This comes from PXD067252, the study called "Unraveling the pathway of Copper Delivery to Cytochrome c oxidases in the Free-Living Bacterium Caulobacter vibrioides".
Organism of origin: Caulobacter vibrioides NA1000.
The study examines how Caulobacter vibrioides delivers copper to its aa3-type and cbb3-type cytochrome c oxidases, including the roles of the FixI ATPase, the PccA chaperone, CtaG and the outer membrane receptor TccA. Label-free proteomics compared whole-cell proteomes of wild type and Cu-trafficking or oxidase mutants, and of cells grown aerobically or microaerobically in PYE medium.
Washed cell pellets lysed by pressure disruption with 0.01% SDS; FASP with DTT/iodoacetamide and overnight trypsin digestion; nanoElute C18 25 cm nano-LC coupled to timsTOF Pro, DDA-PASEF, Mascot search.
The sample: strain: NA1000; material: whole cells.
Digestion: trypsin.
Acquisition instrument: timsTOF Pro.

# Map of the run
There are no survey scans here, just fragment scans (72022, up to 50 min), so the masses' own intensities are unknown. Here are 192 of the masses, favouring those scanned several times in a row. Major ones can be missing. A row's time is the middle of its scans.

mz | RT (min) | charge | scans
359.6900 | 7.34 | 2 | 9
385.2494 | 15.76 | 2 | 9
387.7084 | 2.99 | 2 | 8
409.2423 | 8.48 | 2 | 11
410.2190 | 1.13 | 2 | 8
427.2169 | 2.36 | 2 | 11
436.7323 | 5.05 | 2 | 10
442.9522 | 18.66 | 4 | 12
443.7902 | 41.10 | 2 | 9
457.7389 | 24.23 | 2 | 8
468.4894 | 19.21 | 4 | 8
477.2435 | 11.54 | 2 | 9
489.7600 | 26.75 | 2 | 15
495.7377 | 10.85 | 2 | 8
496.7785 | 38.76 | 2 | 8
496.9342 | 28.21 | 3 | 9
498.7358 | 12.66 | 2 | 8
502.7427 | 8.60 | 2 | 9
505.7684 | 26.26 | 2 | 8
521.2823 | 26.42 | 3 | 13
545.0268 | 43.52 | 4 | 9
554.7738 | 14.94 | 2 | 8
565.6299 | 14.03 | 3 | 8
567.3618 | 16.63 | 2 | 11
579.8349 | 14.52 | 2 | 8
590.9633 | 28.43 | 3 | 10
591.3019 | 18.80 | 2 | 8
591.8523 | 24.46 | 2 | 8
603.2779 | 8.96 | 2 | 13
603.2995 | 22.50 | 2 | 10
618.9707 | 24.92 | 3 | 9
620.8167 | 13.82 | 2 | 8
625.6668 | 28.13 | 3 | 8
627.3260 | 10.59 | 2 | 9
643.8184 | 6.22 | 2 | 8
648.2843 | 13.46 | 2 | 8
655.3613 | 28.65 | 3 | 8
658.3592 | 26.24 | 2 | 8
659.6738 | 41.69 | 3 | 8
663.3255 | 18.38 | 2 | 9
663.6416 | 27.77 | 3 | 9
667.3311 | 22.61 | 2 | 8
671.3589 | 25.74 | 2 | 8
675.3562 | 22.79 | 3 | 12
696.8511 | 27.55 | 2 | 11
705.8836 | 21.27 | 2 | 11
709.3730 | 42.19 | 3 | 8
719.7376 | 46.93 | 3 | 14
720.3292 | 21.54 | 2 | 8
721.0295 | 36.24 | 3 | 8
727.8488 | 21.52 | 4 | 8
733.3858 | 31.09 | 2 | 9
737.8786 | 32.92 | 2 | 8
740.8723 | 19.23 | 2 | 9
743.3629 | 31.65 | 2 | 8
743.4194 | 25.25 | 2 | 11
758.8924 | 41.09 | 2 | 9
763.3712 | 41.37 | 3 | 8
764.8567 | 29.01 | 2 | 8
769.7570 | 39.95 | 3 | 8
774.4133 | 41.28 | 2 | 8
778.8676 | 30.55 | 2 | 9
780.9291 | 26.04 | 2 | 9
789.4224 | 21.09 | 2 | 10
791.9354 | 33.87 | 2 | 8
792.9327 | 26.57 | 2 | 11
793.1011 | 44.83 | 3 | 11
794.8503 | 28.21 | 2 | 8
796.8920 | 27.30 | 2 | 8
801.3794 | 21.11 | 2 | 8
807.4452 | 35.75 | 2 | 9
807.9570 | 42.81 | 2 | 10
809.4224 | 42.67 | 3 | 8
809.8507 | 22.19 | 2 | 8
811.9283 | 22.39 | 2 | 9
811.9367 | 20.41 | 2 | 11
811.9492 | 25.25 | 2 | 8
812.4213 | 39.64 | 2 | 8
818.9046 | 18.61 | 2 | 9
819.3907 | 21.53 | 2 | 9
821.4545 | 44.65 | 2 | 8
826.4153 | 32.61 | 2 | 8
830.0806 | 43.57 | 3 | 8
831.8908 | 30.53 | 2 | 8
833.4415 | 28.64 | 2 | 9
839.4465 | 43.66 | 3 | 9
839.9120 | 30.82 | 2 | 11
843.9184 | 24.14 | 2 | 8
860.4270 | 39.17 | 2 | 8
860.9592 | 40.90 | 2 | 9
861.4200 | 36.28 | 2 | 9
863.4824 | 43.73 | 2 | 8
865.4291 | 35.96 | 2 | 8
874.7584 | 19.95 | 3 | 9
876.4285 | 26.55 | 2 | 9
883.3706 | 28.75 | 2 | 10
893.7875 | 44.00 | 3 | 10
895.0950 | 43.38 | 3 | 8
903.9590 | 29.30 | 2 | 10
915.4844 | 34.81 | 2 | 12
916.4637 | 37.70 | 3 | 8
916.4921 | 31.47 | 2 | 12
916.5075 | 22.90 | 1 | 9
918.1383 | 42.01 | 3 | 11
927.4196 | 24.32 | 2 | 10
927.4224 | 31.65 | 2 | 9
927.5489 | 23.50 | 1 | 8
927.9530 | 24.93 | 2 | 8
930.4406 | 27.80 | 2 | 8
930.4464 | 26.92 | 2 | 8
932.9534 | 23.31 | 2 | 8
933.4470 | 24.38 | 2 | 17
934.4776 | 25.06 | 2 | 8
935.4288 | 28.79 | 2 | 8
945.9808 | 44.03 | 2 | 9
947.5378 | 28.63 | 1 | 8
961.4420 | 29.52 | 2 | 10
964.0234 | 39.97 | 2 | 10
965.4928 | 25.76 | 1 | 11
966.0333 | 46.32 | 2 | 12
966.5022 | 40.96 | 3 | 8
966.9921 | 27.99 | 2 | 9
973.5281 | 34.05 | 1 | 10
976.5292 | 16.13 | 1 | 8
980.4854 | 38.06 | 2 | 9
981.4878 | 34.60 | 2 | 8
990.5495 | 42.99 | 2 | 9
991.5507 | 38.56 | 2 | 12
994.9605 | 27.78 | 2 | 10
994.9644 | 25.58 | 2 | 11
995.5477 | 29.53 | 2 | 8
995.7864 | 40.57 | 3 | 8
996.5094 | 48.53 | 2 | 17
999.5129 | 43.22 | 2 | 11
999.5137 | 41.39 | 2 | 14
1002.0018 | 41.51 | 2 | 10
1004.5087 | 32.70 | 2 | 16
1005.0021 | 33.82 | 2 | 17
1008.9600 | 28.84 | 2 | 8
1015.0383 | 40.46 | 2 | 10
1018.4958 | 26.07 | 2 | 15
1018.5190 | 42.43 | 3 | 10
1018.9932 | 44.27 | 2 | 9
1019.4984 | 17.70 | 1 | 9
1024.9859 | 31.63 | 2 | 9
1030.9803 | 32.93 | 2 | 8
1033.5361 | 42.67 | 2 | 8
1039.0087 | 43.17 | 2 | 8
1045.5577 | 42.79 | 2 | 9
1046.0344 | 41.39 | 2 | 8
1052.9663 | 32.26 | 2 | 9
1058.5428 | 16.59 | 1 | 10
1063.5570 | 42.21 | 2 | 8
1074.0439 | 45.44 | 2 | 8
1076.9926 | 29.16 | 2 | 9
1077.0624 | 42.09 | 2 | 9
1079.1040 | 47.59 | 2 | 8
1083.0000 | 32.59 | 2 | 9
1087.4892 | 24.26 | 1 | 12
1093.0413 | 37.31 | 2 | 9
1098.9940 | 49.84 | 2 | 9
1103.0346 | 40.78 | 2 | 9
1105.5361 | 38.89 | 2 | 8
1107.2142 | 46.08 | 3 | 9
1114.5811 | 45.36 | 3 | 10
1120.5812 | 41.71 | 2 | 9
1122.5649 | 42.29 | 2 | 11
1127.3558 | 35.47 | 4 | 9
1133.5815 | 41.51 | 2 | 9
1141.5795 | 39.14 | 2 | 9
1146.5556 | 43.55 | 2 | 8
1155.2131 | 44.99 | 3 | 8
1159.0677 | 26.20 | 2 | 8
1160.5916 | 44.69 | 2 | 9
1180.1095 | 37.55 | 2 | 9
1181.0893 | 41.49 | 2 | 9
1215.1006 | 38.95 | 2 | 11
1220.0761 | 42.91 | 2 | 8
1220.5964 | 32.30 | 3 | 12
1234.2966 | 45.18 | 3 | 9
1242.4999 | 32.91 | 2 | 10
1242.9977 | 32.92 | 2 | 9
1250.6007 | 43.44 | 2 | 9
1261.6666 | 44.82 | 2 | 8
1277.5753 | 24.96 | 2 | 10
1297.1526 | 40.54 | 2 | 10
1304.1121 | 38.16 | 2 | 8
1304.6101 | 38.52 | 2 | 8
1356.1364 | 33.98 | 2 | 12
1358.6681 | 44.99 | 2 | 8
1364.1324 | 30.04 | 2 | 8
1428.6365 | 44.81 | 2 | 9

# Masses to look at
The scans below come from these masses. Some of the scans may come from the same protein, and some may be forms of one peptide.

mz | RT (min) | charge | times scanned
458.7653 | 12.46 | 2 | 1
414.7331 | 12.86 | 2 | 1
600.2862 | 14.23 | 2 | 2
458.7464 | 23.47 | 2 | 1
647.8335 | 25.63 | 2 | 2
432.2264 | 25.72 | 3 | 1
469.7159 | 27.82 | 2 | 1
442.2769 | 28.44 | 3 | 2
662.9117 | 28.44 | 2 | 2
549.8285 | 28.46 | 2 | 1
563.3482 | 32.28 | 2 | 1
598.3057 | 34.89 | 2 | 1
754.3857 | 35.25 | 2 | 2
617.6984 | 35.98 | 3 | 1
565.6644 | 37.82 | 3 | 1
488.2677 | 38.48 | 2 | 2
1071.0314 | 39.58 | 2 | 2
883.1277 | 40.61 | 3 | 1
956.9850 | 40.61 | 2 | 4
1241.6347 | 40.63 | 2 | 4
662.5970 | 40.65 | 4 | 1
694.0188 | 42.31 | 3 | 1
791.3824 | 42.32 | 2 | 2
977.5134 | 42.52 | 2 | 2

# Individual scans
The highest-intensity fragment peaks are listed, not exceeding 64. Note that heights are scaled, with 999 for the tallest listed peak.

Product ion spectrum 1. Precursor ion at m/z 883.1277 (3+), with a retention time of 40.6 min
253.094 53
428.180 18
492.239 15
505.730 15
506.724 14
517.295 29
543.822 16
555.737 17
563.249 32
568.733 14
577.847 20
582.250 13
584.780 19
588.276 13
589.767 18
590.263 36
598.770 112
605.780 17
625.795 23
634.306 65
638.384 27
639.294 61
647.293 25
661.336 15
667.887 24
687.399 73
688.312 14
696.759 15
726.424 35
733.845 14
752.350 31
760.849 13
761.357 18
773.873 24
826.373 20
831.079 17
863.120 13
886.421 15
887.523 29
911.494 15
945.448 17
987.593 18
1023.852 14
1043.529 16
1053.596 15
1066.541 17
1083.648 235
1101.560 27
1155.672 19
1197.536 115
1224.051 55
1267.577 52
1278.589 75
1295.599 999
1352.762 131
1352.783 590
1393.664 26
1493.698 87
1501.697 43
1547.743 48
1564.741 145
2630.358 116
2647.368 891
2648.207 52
Peak annotations: 253.094 b2, 505.730 b9(2+), 517.295 y5, 563.249 b10(2+), 577.847 y12(2+), 582.250 internal PQGPSD, 589.767 b11-H2O(2+), 590.263 b11-NH3(2+), 598.770 b11(2+), 639.294 b12-H2O(2+), 667.887 y14-H2O(2+), 687.399 y7, 688.312 b13-NH3(2+), 726.424 y15(2+), 752.350 b6-NH3, 773.873 b15-H2O(2+), 826.373 b7, 887.523 y9, 911.494 y19(2+), 1083.648 y11, 1101.560 b22(2+), 1278.589 b12-NH3, 1295.599 b12, 1352.783 y14, 1493.698 b14, 1547.743 b15-NH3, 1564.741 b15, 2647.368 parent
Best hit: DHYKPQGPSDAVPTAPVSIAVALADK (90%)
Source protein: Glycine--tRNA ligase beta subunit (glyS, A0A0H3C804)

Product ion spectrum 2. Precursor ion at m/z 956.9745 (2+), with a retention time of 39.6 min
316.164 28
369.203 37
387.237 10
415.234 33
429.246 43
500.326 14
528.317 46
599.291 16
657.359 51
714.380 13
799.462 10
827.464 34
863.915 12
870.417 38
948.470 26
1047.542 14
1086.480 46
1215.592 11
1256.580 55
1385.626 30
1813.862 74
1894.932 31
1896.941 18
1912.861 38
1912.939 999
Peak annotations: 316.164 internal PFA, 369.203 y3, 387.237 a4, 415.234 b4, 429.246 internal PFAI, 528.317 b5, 599.291 y5, 657.359 b6, 714.380 b7, 827.464 b8, 870.417 y8, 948.470 parent-NH3(2+), 1086.480 y10, 1215.592 b12, 1256.580 y12, 1385.626 y13, 1813.862 y17, 1912.939 parent
Best hit: VPFAIEGIESGDVTEGHR (99%)
Source protein: Glycine--tRNA ligase beta subunit (glyS, A0A0H3C804)

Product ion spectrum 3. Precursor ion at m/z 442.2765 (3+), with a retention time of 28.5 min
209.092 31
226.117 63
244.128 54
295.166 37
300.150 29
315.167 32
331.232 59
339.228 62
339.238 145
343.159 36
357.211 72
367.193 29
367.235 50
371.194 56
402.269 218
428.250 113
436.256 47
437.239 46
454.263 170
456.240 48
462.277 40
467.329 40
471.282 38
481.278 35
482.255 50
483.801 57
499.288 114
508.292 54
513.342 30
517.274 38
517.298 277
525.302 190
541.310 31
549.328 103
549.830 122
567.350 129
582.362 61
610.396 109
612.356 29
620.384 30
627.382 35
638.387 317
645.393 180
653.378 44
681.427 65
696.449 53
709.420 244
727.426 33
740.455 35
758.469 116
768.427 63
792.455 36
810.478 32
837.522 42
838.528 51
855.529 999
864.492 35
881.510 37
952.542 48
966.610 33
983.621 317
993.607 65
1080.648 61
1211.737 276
Peak annotations: 244.128 internal DK, 315.167 internal KDA, 331.232 y3, 339.238 internal KPL, 357.211 internal LDK, 371.194 internal DALA, 402.269 y4, 428.250 internal LKDA, 454.263 internal LDKP, 462.277 b8(2+), 483.801 y9-NH3(2+), 499.288 y5-H2O, 517.298 y5, 525.302 internal PLKDA, 541.310 y10-NH3(2+), 549.830 y10(2+), 567.350 b5, 627.382 y6-H2O, 638.387 internal PLKDAL, 645.393 y6, 740.455 y7-H2O, 758.469 y7, 837.522 y8-H2O, 855.529 y8, 966.610 y9-NH3, 983.621 y9, 1080.648 y10-H2O, 1211.737 y11
Best hit: LLDKPLKDALAK (99%)
Source protein: Glycine--tRNA ligase beta subunit (glyS, A0A0H3C804)

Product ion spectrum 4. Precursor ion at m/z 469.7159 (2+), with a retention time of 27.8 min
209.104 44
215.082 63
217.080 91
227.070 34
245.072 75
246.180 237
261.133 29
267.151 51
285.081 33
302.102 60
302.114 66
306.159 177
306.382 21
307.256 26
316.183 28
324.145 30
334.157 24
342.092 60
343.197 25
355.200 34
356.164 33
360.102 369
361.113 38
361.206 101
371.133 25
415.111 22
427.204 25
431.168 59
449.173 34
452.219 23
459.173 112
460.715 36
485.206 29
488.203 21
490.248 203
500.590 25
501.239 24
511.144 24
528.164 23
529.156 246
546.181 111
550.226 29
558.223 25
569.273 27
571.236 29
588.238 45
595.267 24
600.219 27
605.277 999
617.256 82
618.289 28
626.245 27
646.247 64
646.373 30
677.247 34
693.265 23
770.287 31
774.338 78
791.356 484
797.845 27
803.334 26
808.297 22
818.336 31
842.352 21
Peak annotations: 246.180 y2, 302.114 internal WD, 306.159 a2, 334.157 b2, 342.092 internal DED-H2O, 343.197 y3-H2O, 360.102 internal DED, 361.206 y3, 431.168 b3-H2O, 449.173 b3, 459.173 internal DEDV, 460.715 parent-H2O(2+), 490.248 y4, 546.181 internal WDED, 605.277 y5, 774.338 y6-NH3, 791.356 y6
Best hit: FWDEDVK (98%)
Source protein: Glycine--tRNA ligase beta subunit (glyS, A0A0H3C804)

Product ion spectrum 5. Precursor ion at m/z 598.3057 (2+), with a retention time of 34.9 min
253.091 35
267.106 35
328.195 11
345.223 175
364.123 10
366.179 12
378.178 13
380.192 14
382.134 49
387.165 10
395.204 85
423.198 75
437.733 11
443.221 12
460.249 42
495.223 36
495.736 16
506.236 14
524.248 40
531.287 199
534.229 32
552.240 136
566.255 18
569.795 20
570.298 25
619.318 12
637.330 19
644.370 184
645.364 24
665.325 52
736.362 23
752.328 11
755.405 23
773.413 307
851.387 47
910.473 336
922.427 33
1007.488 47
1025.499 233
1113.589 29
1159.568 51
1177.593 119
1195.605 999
Peak annotations: 253.091 internal DH, 267.106 internal HE, 328.195 y3-NH3, 345.223 y3, 364.123 internal DHE-H2O, 366.179 internal LDH, 380.192 internal HEI, 382.134 internal DHE, 395.204 a4, 423.198 b4, 443.221 y4-NH3, 460.249 y4, 524.248 a5, 531.287 y5, 534.229 b5-H2O, 552.240 b5, 569.795 y10(2+), 570.298 y10(2+) M+1, 637.330 a6, 644.370 y6, 665.325 b6, 736.362 b7, 755.405 y7-H2O, 773.413 y7, 851.387 b8, 910.473 y8, 922.427 b9, 1007.488 y9-H2O, 1025.499 y9, 1195.605 parent
Best hit: GLDHEIADAVR (99%)
Source protein: Glycine--tRNA ligase beta subunit (glyS, A0A0H3C804)

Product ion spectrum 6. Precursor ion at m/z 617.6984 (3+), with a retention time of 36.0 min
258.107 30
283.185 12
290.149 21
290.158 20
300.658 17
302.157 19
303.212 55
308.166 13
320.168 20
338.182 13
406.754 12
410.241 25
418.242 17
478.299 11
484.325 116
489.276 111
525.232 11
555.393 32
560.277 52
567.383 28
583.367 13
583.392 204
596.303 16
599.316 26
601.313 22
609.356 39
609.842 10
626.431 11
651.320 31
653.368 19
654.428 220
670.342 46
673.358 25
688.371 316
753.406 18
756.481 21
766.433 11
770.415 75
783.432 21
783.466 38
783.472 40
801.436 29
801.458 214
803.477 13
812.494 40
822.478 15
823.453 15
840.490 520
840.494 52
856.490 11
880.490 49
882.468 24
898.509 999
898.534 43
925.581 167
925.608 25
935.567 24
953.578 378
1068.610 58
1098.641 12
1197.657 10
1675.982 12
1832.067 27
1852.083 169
Peak annotations: 258.107 internal AEG, 300.658 y5-NH3(2+), 303.212 y2, 410.241 internal PLAQ, 418.242 y3, 484.325 b4, 489.276 y4, 555.393 a5, 583.392 b5, 596.303 internal PLAQAD, 626.431 a6, 654.428 b6, 688.371 y6, 783.472 b7, 801.458 y7, 812.494 a8, 822.478 b8-H2O, 840.494 b8, 880.490 y8-H2O, 898.509 y8, 925.581 a9, 935.567 b9-H2O, 953.578 b9, 1068.610 y10, 1197.657 y11
Best hit: RLTLVAEGLPLAQADRK (99%)
Source protein: Glycine--tRNA ligase beta subunit (glyS, A0A0H3C804)

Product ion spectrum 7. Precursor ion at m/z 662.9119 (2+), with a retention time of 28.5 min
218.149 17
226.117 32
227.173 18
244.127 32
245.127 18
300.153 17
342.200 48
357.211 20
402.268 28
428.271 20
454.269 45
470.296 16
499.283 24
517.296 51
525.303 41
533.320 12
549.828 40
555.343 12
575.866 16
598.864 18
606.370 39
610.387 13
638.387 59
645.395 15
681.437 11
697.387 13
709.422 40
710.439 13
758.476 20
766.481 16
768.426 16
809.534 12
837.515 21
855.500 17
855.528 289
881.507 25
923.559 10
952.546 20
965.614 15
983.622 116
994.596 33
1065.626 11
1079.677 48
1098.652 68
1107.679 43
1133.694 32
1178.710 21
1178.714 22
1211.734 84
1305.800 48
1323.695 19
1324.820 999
The same neutral mass as scan 3, at another charge and at about the same time. Shared peaks include scan 3's y4, y5, y6, y7, y8, y9, y10(2+) and y11.
Peak annotations: 218.149 y2, 227.173 b2, 300.153 internal DAL, 342.200 b3, 357.211 internal LDK, 402.268 y4, 428.271 y8(2+), 454.269 internal LDKP, 470.296 b4, 499.283 y5-H2O, 517.296 y5, 525.303 internal PLKDA, 549.828 y10(2+), 606.370 y11(2+), 638.387 internal PLKDAL, 645.395 y6, 758.476 y7, 837.515 y8-H2O, 855.528 y8, 923.559 b8, 965.614 y9-H2O, 983.622 y9, 994.596 b9, 1079.677 a10, 1098.652 y10, 1107.679 b10, 1178.714 b11, 1211.734 y11, 1324.820 parent
Best hit: LLDKPLKDALAK (99%)
Source protein: Glycine--tRNA ligase beta subunit (glyS, A0A0H3C804)

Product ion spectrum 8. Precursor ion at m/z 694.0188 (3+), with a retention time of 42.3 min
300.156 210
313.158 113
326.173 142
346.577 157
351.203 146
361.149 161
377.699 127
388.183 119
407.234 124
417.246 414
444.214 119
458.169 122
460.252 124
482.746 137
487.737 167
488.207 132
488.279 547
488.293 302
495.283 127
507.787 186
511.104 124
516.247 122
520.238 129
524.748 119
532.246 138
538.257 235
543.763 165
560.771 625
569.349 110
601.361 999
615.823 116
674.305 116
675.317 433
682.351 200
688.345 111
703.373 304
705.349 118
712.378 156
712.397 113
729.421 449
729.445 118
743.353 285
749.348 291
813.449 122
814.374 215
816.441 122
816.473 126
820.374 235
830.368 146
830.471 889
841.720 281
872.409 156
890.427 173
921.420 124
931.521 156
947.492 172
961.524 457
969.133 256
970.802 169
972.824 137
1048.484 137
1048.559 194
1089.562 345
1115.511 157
Peak annotations: 300.156 b3, 407.234 y7-NH3(2+), 417.246 y3, 488.279 y4, 516.247 b10-NH3(2+), 520.238 internal KEDF, 524.748 b10(2+), 601.361 y5, 688.345 parent-NH3(3+), 712.397 y6-NH3, 729.421 y6, 743.353 b7, 813.449 y7-NH3, 830.471 y7, 872.409 b8-H2O, 890.427 b8, 947.492 y17(2+), 961.524 y8, 1048.484 b10, 1089.562 y10
Best hit: DALAKEDFTGAMTQLAELR (99%)
Source protein: Glycine--tRNA ligase beta subunit (glyS, A0A0H3C804)

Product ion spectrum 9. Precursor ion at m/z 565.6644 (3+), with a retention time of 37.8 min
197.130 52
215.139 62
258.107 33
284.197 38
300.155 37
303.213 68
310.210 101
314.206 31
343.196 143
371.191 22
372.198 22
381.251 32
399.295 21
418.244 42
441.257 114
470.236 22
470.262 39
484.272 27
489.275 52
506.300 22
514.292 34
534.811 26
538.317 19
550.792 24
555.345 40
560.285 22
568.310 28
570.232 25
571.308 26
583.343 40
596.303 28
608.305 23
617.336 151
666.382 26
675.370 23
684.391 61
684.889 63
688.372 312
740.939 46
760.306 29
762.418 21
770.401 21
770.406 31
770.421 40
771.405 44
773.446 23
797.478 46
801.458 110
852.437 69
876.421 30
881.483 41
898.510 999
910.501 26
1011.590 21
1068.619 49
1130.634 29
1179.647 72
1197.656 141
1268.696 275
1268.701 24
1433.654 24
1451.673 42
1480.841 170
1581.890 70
Relative to scan 6, the neutral mass is about 156.10 Da lighter. The peaks in common include scan 6's y2, y3, y4, y6, y7, y8, y10 and y11. Moved by the same mass: scan 6's b8 to 684.391 (b7 here), b9 to 797.478 (b8 here).
Peak annotations: 197.130 b2-H2O, 215.139 b2, 258.107 internal AEG, 284.197 internal LVA, 300.155 internal VAE, 303.213 y2, 310.210 b3-H2O, 314.206 internal TLV, 371.191 internal AEGL, 381.251 internal GLPL, 418.244 y3, 489.275 y4, 506.300 y9(2+), 534.811 y10(2+), 596.303 internal PLAQAD, 617.336 y5, 666.382 b7-H2O, 684.391 b7, 688.372 y6, 797.478 b8, 801.458 y7, 881.483 y8-NH3, 898.510 y8, 1011.590 y9, 1068.619 y10, 1179.647 y11-H2O, 1197.656 y11, 1268.696 y12, 1480.841 y14, 1581.890 y15
Best hit: LTLVAEGLPLAQADRK (99%)
Source protein: Glycine--tRNA ligase beta subunit (glyS, A0A0H3C804)

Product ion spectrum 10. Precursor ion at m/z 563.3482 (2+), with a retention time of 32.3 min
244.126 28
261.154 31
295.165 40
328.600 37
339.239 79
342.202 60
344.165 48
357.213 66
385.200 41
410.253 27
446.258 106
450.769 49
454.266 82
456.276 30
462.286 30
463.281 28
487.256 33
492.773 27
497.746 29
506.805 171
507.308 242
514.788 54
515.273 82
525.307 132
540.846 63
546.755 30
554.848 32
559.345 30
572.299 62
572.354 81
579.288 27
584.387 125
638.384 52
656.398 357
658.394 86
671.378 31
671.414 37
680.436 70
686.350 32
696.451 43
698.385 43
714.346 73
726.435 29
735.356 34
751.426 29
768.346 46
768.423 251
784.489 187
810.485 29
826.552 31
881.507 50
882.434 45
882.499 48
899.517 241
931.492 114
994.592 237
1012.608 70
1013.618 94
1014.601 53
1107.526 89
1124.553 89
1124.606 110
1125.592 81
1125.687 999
Against scan 3, this peptide measures about 199.13 Da lighter. Recurring here: scan 3's b8(2+). Shifted by that mass: scan 3's y6 to 446.258 (y4 here), y7 to 559.345 (y5 here), y8 to 656.398 (y6 here), y9 to 784.489 (y7 here), y11 to 1012.608 (y9 here).
Peak annotations: 339.239 internal KPL, 342.202 b3, 357.213 internal LDK, 446.258 y4, 454.266 internal LDKP, 462.286 b8(2+), 506.805 y9(2+), 559.345 y5, 638.384 y6-H2O, 656.398 y6, 680.436 b6, 784.489 y7, 881.507 y8-H2O, 882.499 y8-NH3, 899.517 y8, 994.592 b9, 1012.608 y9, 1125.687 parent
Best hit: LLDKPLKDAL (99%)
Source protein: Glycine--tRNA ligase beta subunit (glyS, A0A0H3C804)

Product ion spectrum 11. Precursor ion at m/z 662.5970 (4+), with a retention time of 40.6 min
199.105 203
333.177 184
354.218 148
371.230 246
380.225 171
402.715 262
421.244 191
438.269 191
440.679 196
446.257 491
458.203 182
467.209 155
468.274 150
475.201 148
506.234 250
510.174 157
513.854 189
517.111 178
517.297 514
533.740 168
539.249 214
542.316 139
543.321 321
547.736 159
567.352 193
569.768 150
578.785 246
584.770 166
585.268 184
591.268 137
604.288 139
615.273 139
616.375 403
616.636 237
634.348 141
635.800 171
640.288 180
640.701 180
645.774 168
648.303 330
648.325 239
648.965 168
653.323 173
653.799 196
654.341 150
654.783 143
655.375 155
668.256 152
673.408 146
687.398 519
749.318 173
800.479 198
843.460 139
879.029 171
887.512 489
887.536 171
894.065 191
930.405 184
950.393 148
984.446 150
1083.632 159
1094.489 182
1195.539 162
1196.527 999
The same neutral mass as scan 1, at another charge and at about the same time. Recurring here: scan 1's y5, y7, y9 and y11.
Peak annotations: 333.177 y3, 371.230 internal VSIA, 446.257 y4, 517.297 y5, 542.316 y11(2+), 616.375 y6, 616.636 b18(3+), 648.303 b12(2+), 654.341 b19(3+), 687.398 y7, 800.479 y8, 887.512 y9, 1083.632 y11, 1196.527 b11
Best hit: DHYKPQGPSDAVPTAPVSIAVALADK (90%)
Source protein: Glycine--tRNA ligase beta subunit (glyS, A0A0H3C804)

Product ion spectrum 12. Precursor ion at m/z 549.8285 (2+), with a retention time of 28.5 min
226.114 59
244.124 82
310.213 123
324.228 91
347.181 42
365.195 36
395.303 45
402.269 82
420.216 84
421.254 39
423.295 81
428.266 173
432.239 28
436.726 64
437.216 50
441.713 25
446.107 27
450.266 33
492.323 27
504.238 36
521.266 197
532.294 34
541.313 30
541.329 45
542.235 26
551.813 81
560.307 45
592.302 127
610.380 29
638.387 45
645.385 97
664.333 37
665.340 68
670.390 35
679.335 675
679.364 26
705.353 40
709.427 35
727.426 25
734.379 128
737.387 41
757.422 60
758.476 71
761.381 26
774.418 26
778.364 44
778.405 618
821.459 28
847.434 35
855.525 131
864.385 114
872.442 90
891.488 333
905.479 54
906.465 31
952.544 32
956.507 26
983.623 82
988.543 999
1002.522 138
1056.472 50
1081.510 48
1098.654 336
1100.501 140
Compared with scan 3, this peptide measures about 226.17 Da lighter. Shared peaks include that scan's y4, y6, y7, y8 and y9.
Peak annotations: 226.114 b2-H2O, 244.124 b2, 402.269 y4, 428.266 y8(2+), 492.323 y9(2+), 541.313 parent-NH3(2+), 645.385 y6, 679.364 b6-H2O, 758.476 y7, 855.525 y8, 952.544 b9, 983.623 y9, 1098.654 parent
Best hit: DKPLKDALAK (85%)
Source protein: Glycine--tRNA ligase beta subunit (glyS, A0A0H3C804)

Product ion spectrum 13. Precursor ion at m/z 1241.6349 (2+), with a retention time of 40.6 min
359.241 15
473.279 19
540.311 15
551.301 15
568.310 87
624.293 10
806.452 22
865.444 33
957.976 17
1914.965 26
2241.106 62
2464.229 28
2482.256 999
Peak annotations: 359.241 y3, 473.279 y4, 540.311 a7, 568.310 b7, 806.452 y7, 865.444 b10, 957.976 y19(2+), 1914.965 y19, 2241.106 y23, 2482.256 parent
Best hit: GALPTGAPAEPAADSAAEVGLYNALR (60%)
Source protein: Glycine--tRNA ligase beta subunit (glyS, A0A0H3C804), if the peptide is right

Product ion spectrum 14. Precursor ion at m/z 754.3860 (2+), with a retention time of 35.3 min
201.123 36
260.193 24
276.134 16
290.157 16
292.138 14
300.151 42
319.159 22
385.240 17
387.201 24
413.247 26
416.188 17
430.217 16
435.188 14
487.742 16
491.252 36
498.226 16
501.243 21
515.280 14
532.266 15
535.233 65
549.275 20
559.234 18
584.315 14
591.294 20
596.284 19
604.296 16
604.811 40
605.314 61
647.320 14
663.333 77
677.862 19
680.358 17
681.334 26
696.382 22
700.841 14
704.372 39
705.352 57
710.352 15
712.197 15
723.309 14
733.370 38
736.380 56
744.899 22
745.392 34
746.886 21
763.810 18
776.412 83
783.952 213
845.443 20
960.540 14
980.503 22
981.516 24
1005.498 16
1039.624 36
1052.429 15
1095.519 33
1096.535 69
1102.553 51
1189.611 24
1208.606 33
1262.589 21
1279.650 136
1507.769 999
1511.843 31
Peak annotations: 201.123 a2, 300.151 b3, 319.159 y3, 413.247 b4, 535.233 y5, 604.811 y11(2+), 663.333 y6, 681.334 b13(2+), 745.392 parent-H2O(2+), 776.412 y7, 845.443 b8, 980.503 y9, 1095.519 y10, 1189.611 b11, 1208.606 y11, 1279.650 y12, 1507.769 parent
Best hit: VEALDGFLKTDDGK (99%)
Source protein: Glycine--tRNA ligase beta subunit (glyS, A0A0H3C804)

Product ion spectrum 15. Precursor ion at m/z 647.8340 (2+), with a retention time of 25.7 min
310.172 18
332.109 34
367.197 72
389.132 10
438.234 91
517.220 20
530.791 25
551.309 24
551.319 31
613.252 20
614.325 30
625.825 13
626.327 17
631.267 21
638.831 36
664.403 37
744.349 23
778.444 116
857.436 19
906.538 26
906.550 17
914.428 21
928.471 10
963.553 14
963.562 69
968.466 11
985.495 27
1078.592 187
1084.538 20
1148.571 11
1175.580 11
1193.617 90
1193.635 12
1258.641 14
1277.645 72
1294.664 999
Peak annotations: 310.172 y2, 332.109 b3, 367.197 y3, 389.132 b4, 438.234 y4, 517.220 b5, 530.791 y10-H2O(2+), 551.319 y5, 613.252 b6-H2O, 631.267 b6, 638.831 parent-H2O(2+), 664.403 y6, 744.349 b7, 778.444 y7, 857.436 b8, 906.538 y8, 928.471 b9, 963.562 y9, 968.466 b10-NH3, 985.495 b10, 1078.592 y10, 1193.617 y11, 1294.664 parent
Best hit: TDDGKNLLAGYK (99%)
Source protein: Glycine--tRNA ligase beta subunit (glyS, A0A0H3C804)

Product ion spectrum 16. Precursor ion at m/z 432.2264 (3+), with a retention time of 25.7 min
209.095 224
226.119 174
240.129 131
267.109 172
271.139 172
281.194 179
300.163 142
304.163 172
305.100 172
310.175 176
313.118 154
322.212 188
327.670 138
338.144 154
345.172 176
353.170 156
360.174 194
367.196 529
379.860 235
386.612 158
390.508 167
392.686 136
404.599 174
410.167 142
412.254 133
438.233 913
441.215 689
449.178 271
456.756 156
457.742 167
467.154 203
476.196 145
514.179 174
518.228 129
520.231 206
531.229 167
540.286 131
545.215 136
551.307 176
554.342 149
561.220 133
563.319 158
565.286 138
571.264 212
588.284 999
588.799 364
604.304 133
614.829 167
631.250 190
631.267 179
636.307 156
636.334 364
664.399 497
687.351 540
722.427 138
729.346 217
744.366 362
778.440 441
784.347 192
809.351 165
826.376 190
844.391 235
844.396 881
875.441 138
Same neutral mass as scan 15, in a different charge state and at about the same time. Shared peaks include that scan's b6, y2, y3, y4, y6 and y7.
Peak annotations: 300.163 internal GKN, 310.175 y2, 367.196 y3, 412.254 internal NLLA, 438.233 y4, 588.799 y11-NH3(2+), 631.267 b6, 664.399 y6, 778.440 y7
Best hit: TDDGKNLLAGYK (99%)
Source protein: Glycine--tRNA ligase beta subunit (glyS, A0A0H3C804)

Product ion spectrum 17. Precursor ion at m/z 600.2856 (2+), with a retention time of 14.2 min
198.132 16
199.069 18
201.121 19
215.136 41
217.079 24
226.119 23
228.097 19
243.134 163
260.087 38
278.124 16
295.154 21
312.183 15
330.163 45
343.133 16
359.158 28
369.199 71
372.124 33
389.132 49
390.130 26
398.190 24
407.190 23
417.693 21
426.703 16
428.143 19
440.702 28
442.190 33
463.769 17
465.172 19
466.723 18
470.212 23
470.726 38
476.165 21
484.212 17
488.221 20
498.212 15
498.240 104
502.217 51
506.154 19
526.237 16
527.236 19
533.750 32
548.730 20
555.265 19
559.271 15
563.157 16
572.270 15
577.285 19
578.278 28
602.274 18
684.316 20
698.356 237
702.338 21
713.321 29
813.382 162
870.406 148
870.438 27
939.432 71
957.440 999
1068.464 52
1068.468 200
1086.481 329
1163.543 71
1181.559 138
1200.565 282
Relative to scan 2, this peptide measures about 713.38 Da lighter. The peaks in common include scan 2's y3, y8 and y10. Shifted by that mass: that scan's b12 to 502.217 (b5 here).
Peak annotations: 201.121 internal VT, 215.136 a2, 243.134 b2, 260.087 internal SGD, 295.154 y2-NH3, 312.183 y2, 330.163 b3, 359.158 internal SGDV, 369.199 y3, 389.132 internal ESGD, 398.190 y7-H2O(2+), 407.190 y7(2+), 426.703 y8-H2O(2+), 470.212 y9-H2O(2+), 484.212 b5-H2O, 498.240 y4, 502.217 b5, 684.316 b7-H2O, 698.356 y6, 702.338 b7, 813.382 y7, 870.406 y8, 939.432 y9-H2O, 957.440 y9, 1068.468 y10-H2O, 1086.481 y10
Best hit: IESGDVTEGHR (99%)
Source protein: Glycine--tRNA ligase beta subunit (glyS, A0A0H3C804)

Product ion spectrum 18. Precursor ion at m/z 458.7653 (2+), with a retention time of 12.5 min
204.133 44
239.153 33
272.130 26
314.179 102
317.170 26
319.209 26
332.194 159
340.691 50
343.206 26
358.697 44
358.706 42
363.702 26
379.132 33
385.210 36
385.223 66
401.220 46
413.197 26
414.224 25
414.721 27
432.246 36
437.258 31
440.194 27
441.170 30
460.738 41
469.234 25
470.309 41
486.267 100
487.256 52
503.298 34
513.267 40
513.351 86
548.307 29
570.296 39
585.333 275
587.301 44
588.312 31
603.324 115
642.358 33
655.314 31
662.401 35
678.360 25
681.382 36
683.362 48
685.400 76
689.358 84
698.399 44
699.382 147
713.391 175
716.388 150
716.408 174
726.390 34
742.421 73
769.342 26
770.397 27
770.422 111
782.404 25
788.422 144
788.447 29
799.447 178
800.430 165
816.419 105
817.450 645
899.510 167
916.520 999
Peak annotations: 204.133 y2, 332.194 y3, 358.706 y6(2+), 470.309 b4, 486.267 internal TLRD, 585.333 b5, 603.324 y5, 685.400 a6, 698.399 y6-H2O, 699.382 y6-NH3, 713.391 b6, 716.408 y6, 742.421 a7, 770.422 b7, 799.447 y7-H2O, 800.430 y7-NH3, 817.450 y7, 916.520 parent
Best hit: VTLRDQGK (99%)
Source protein: Glycine--tRNA ligase beta subunit (glyS, A0A0H3C804)

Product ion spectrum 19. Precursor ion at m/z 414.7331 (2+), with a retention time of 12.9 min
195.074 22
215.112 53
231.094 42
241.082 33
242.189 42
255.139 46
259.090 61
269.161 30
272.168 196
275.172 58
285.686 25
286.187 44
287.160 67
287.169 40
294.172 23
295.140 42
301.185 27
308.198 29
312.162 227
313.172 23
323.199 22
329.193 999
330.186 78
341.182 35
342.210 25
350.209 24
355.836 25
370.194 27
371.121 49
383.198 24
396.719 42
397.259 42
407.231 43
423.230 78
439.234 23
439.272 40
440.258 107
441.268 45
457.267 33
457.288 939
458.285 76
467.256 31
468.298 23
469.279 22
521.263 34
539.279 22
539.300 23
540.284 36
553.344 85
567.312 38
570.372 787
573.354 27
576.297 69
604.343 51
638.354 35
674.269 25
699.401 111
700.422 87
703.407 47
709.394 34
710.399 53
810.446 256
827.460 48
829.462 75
Peak annotations: 231.094 a2, 241.082 b2-H2O, 255.139 y2-NH3, 259.090 b2, 272.168 y2, 285.686 y5(2+), 312.162 y3-NH3, 329.193 y3, 350.209 y6(2+), 439.272 y4-H2O, 440.258 y4-NH3, 457.288 y4, 539.279 b5-H2O, 553.344 y5-NH3, 570.372 y5, 699.401 y6
Best hit: EELKGPR (99%)
Source protein: Glycine--tRNA ligase beta subunit (glyS, A0A0H3C804)

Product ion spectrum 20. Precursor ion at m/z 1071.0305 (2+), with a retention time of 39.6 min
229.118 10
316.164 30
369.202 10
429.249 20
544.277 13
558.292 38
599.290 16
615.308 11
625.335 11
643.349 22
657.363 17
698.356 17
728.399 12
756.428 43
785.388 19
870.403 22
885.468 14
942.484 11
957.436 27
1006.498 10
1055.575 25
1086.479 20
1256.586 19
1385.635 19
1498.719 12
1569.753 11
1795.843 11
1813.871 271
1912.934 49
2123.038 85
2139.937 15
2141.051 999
Against scan 2, the neutral mass is about 228.11 Da heavier. The peaks in common include that scan's y3, y5, y8, y10, y12, y13 and y17. Shifted by that mass: scan 2's b4 to 643.349 (b6 here), b5 to 756.428 (b7 here), b6 to 885.468 (b8 here), b7 to 942.484 (b9 here), b8 to 1055.575 (b10 here).
Peak annotations: 229.118 b2, 316.164 internal PFA, 369.202 y3, 429.249 internal PFAI, 558.292 internal PFAIE, 599.290 y5, 625.335 b6-H2O, 643.349 b6, 698.356 y6, 756.428 b7, 785.388 y15(2+), 870.403 y8, 885.468 b8, 942.484 b9, 957.436 y9, 1006.498 y19(2+), 1055.575 b10, 1086.479 y10, 1256.586 y12, 1385.635 y13, 1498.719 y14, 1569.753 y15, 1795.843 y17-H2O, 1813.871 y17, 1912.934 y18, 2141.051 parent
Best hit: EVVPFAIEGIESGDVTEGHR (99%)
Source protein: Glycine--tRNA ligase beta subunit (glyS, A0A0H3C804)

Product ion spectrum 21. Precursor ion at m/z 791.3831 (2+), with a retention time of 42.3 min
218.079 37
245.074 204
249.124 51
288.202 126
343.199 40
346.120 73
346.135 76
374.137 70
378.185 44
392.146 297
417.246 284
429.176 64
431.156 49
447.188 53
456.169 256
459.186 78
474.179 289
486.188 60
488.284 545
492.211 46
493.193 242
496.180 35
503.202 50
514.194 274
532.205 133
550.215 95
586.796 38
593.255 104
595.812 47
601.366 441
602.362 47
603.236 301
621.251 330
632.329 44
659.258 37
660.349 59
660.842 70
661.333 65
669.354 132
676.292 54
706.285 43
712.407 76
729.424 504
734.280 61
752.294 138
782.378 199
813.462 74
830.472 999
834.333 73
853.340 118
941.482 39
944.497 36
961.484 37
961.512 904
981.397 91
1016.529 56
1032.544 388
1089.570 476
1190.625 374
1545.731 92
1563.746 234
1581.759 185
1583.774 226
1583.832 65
Against scan 8, the neutral mass is about 498.28 Da lighter. Recurring here: that scan's y3, y4, y5, y6, y7, y8 and y10. Moved by the same mass: scan 8's b7 to 245.074 (b2 here), b8 to 392.146 (b3 here), b10 to 550.215 (b5 here).
Peak annotations: 245.074 b2, 249.124 internal FT, 288.202 y2, 343.199 internal TQL, 374.137 b3-H2O, 392.146 b3, 417.246 y3, 488.284 y4, 493.193 b4, 532.205 b5-H2O, 550.215 b5, 593.255 a6, 595.812 y11(2+), 601.366 y5, 603.236 b6-H2O, 621.251 b6, 660.349 y12-H2O(2+), 660.842 y12-NH3(2+), 669.354 y12(2+), 712.407 y6-NH3, 729.424 y6, 734.280 b7-H2O, 752.294 b7, 782.378 parent-H2O(2+), 830.472 y7, 853.340 b8, 944.497 y8-NH3, 961.512 y8, 981.397 b9, 1032.544 y9, 1089.570 y10, 1190.625 y11, 1581.759 parent
Best hit: EDFTGAMTQLAELR (99%)
Source protein: Glycine--tRNA ligase beta subunit (glyS, A0A0H3C804)

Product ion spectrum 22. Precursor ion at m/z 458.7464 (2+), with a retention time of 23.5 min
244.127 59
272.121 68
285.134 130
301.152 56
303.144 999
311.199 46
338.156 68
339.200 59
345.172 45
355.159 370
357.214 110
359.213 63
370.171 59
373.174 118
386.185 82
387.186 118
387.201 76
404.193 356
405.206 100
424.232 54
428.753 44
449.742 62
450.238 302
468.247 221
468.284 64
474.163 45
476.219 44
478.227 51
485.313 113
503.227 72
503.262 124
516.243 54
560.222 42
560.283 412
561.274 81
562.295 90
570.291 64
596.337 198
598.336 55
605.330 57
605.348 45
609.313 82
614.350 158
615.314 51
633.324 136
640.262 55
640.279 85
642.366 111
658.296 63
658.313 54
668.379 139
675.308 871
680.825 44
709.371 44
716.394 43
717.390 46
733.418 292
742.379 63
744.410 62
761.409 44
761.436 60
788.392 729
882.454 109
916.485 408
Peak annotations: 285.134 y2-H2O, 303.144 y2, 338.156 y6(2+), 339.200 b3-H2O, 357.214 b3, 373.174 internal DGVT, 386.185 y3-H2O, 404.193 y3, 449.742 parent-H2O(2+), 450.238 parent-NH3(2+), 503.262 y4, 560.283 y5, 596.337 b6-H2O, 614.350 b6, 675.308 y6, 733.418 a7, 761.409 b7, 788.392 y7, 916.485 parent
Best hit: KLDGVTFH (99%)
Source protein: Glycine--tRNA ligase beta subunit (glyS, A0A0H3C804)

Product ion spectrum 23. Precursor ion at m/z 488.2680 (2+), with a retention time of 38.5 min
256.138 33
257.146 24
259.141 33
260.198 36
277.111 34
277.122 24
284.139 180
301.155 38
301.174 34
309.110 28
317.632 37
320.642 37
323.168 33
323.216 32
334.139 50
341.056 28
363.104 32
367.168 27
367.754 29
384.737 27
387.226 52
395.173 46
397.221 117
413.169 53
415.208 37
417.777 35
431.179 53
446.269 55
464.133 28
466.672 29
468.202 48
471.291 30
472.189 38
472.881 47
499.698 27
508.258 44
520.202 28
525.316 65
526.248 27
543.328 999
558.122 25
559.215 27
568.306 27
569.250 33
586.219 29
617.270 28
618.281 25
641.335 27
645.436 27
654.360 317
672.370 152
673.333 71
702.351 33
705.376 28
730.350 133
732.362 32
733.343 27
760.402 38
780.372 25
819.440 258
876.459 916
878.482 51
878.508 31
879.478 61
Peak annotations: 260.198 y2, 284.139 internal PW, 334.139 internal GFE, 397.221 internal PWL, 525.316 y4-H2O, 543.328 y4, 654.360 y5-H2O, 672.370 y5, 819.440 y6, 876.459 y7
Best hit: VGFEPWLK (99%)
Source protein: Glycine--tRNA ligase beta subunit (glyS, A0A0H3C804)

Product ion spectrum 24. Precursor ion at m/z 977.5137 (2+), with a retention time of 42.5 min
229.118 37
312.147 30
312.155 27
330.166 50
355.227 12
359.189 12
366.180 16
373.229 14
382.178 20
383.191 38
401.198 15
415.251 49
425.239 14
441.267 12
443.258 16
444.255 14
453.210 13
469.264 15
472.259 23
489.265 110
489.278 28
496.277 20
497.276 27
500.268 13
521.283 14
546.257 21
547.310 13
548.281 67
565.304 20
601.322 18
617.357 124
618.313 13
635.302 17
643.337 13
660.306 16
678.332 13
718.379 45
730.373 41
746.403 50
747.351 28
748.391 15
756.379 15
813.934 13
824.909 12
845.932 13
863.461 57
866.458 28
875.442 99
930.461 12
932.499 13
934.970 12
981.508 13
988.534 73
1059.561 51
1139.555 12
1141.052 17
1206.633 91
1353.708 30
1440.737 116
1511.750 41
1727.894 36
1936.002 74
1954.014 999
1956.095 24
Peak annotations: 229.118 b2, 312.155 b3-H2O, 330.166 b3, 366.180 internal FFA, 382.178 internal SFF, 415.251 a4, 425.239 b4-H2O, 443.258 b4, 453.210 internal ASFF, 489.265 y5, 496.277 b5-H2O, 500.268 internal IEEK, 521.283 y10-H2O(2+), 601.322 b6, 617.357 y6, 730.373 b7-H2O, 746.403 y7, 748.391 b7, 756.379 y14(2+), 863.461 y16(2+), 875.442 y8, 988.534 y9, 1059.561 y10, 1206.633 y11, 1353.708 y12, 1440.737 y13, 1511.750 y14, 1954.014 parent
Best hit: LDTLASFFAIEEKPTGSK (99%)
Source protein: Glycine--tRNA ligase beta subunit (glyS, A0A0H3C804)

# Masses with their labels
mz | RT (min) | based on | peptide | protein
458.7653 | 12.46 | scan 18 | VTLRDQGK | glyS
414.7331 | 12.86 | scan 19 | EELKGPR | glyS
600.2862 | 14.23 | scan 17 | IESGDVTEGHR | glyS
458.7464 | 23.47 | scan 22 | KLDGVTFH | glyS
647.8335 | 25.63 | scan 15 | TDDGKNLLAGYK | glyS
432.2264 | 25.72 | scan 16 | TDDGKNLLAGYK | glyS
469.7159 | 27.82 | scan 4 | FWDEDVK | glyS
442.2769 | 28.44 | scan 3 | LLDKPLKDALAK | glyS
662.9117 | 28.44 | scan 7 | LLDKPLKDALAK | glyS
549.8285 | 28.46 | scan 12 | DKPLKDALAK | glyS
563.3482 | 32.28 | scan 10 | LLDKPLKDAL | glyS
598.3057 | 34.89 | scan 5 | GLDHEIADAVR | glyS
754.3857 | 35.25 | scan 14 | VEALDGFLKTDDGK | glyS
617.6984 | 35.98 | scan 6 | RLTLVAEGLPLAQADRK | glyS
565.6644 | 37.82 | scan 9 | LTLVAEGLPLAQADRK | glyS
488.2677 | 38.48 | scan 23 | VGFEPWLK | glyS
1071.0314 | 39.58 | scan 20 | EVVPFAIEGIESGDVTEGHR | glyS
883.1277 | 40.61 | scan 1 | DHYKPQGPSDAVPTAPVSIAVALADK | glyS
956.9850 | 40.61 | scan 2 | VPFAIEGIESGDVTEGHR | glyS
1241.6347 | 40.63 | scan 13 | GALPTGAPAEPAADSAAEVGLYNALR (uncertain) | glyS, if the peptide is right
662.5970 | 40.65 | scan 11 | DHYKPQGPSDAVPTAPVSIAVALADK | glyS
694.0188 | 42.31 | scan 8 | DALAKEDFTGAMTQLAELR | glyS
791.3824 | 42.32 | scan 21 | EDFTGAMTQLAELR | glyS
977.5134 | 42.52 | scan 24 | LDTLASFFAIEEKPTGSK | glyS

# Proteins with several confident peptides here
- Scans 1, 2, 3, 4, 5, 6, 7, 8, 9, 10, 11, 12, 14, 15, 16, 17, 18, 19, 20, 21, 22, 23 and 24: 20 peptides of Glycine--tRNA ligase beta subunit (glyS, A0A0H3C804). These scans cover residues 51-74, 158-177, 322-344, 410-464, 535-542, 565-585 and 624-649 of its 692 residues. Scan 13 may belong here too.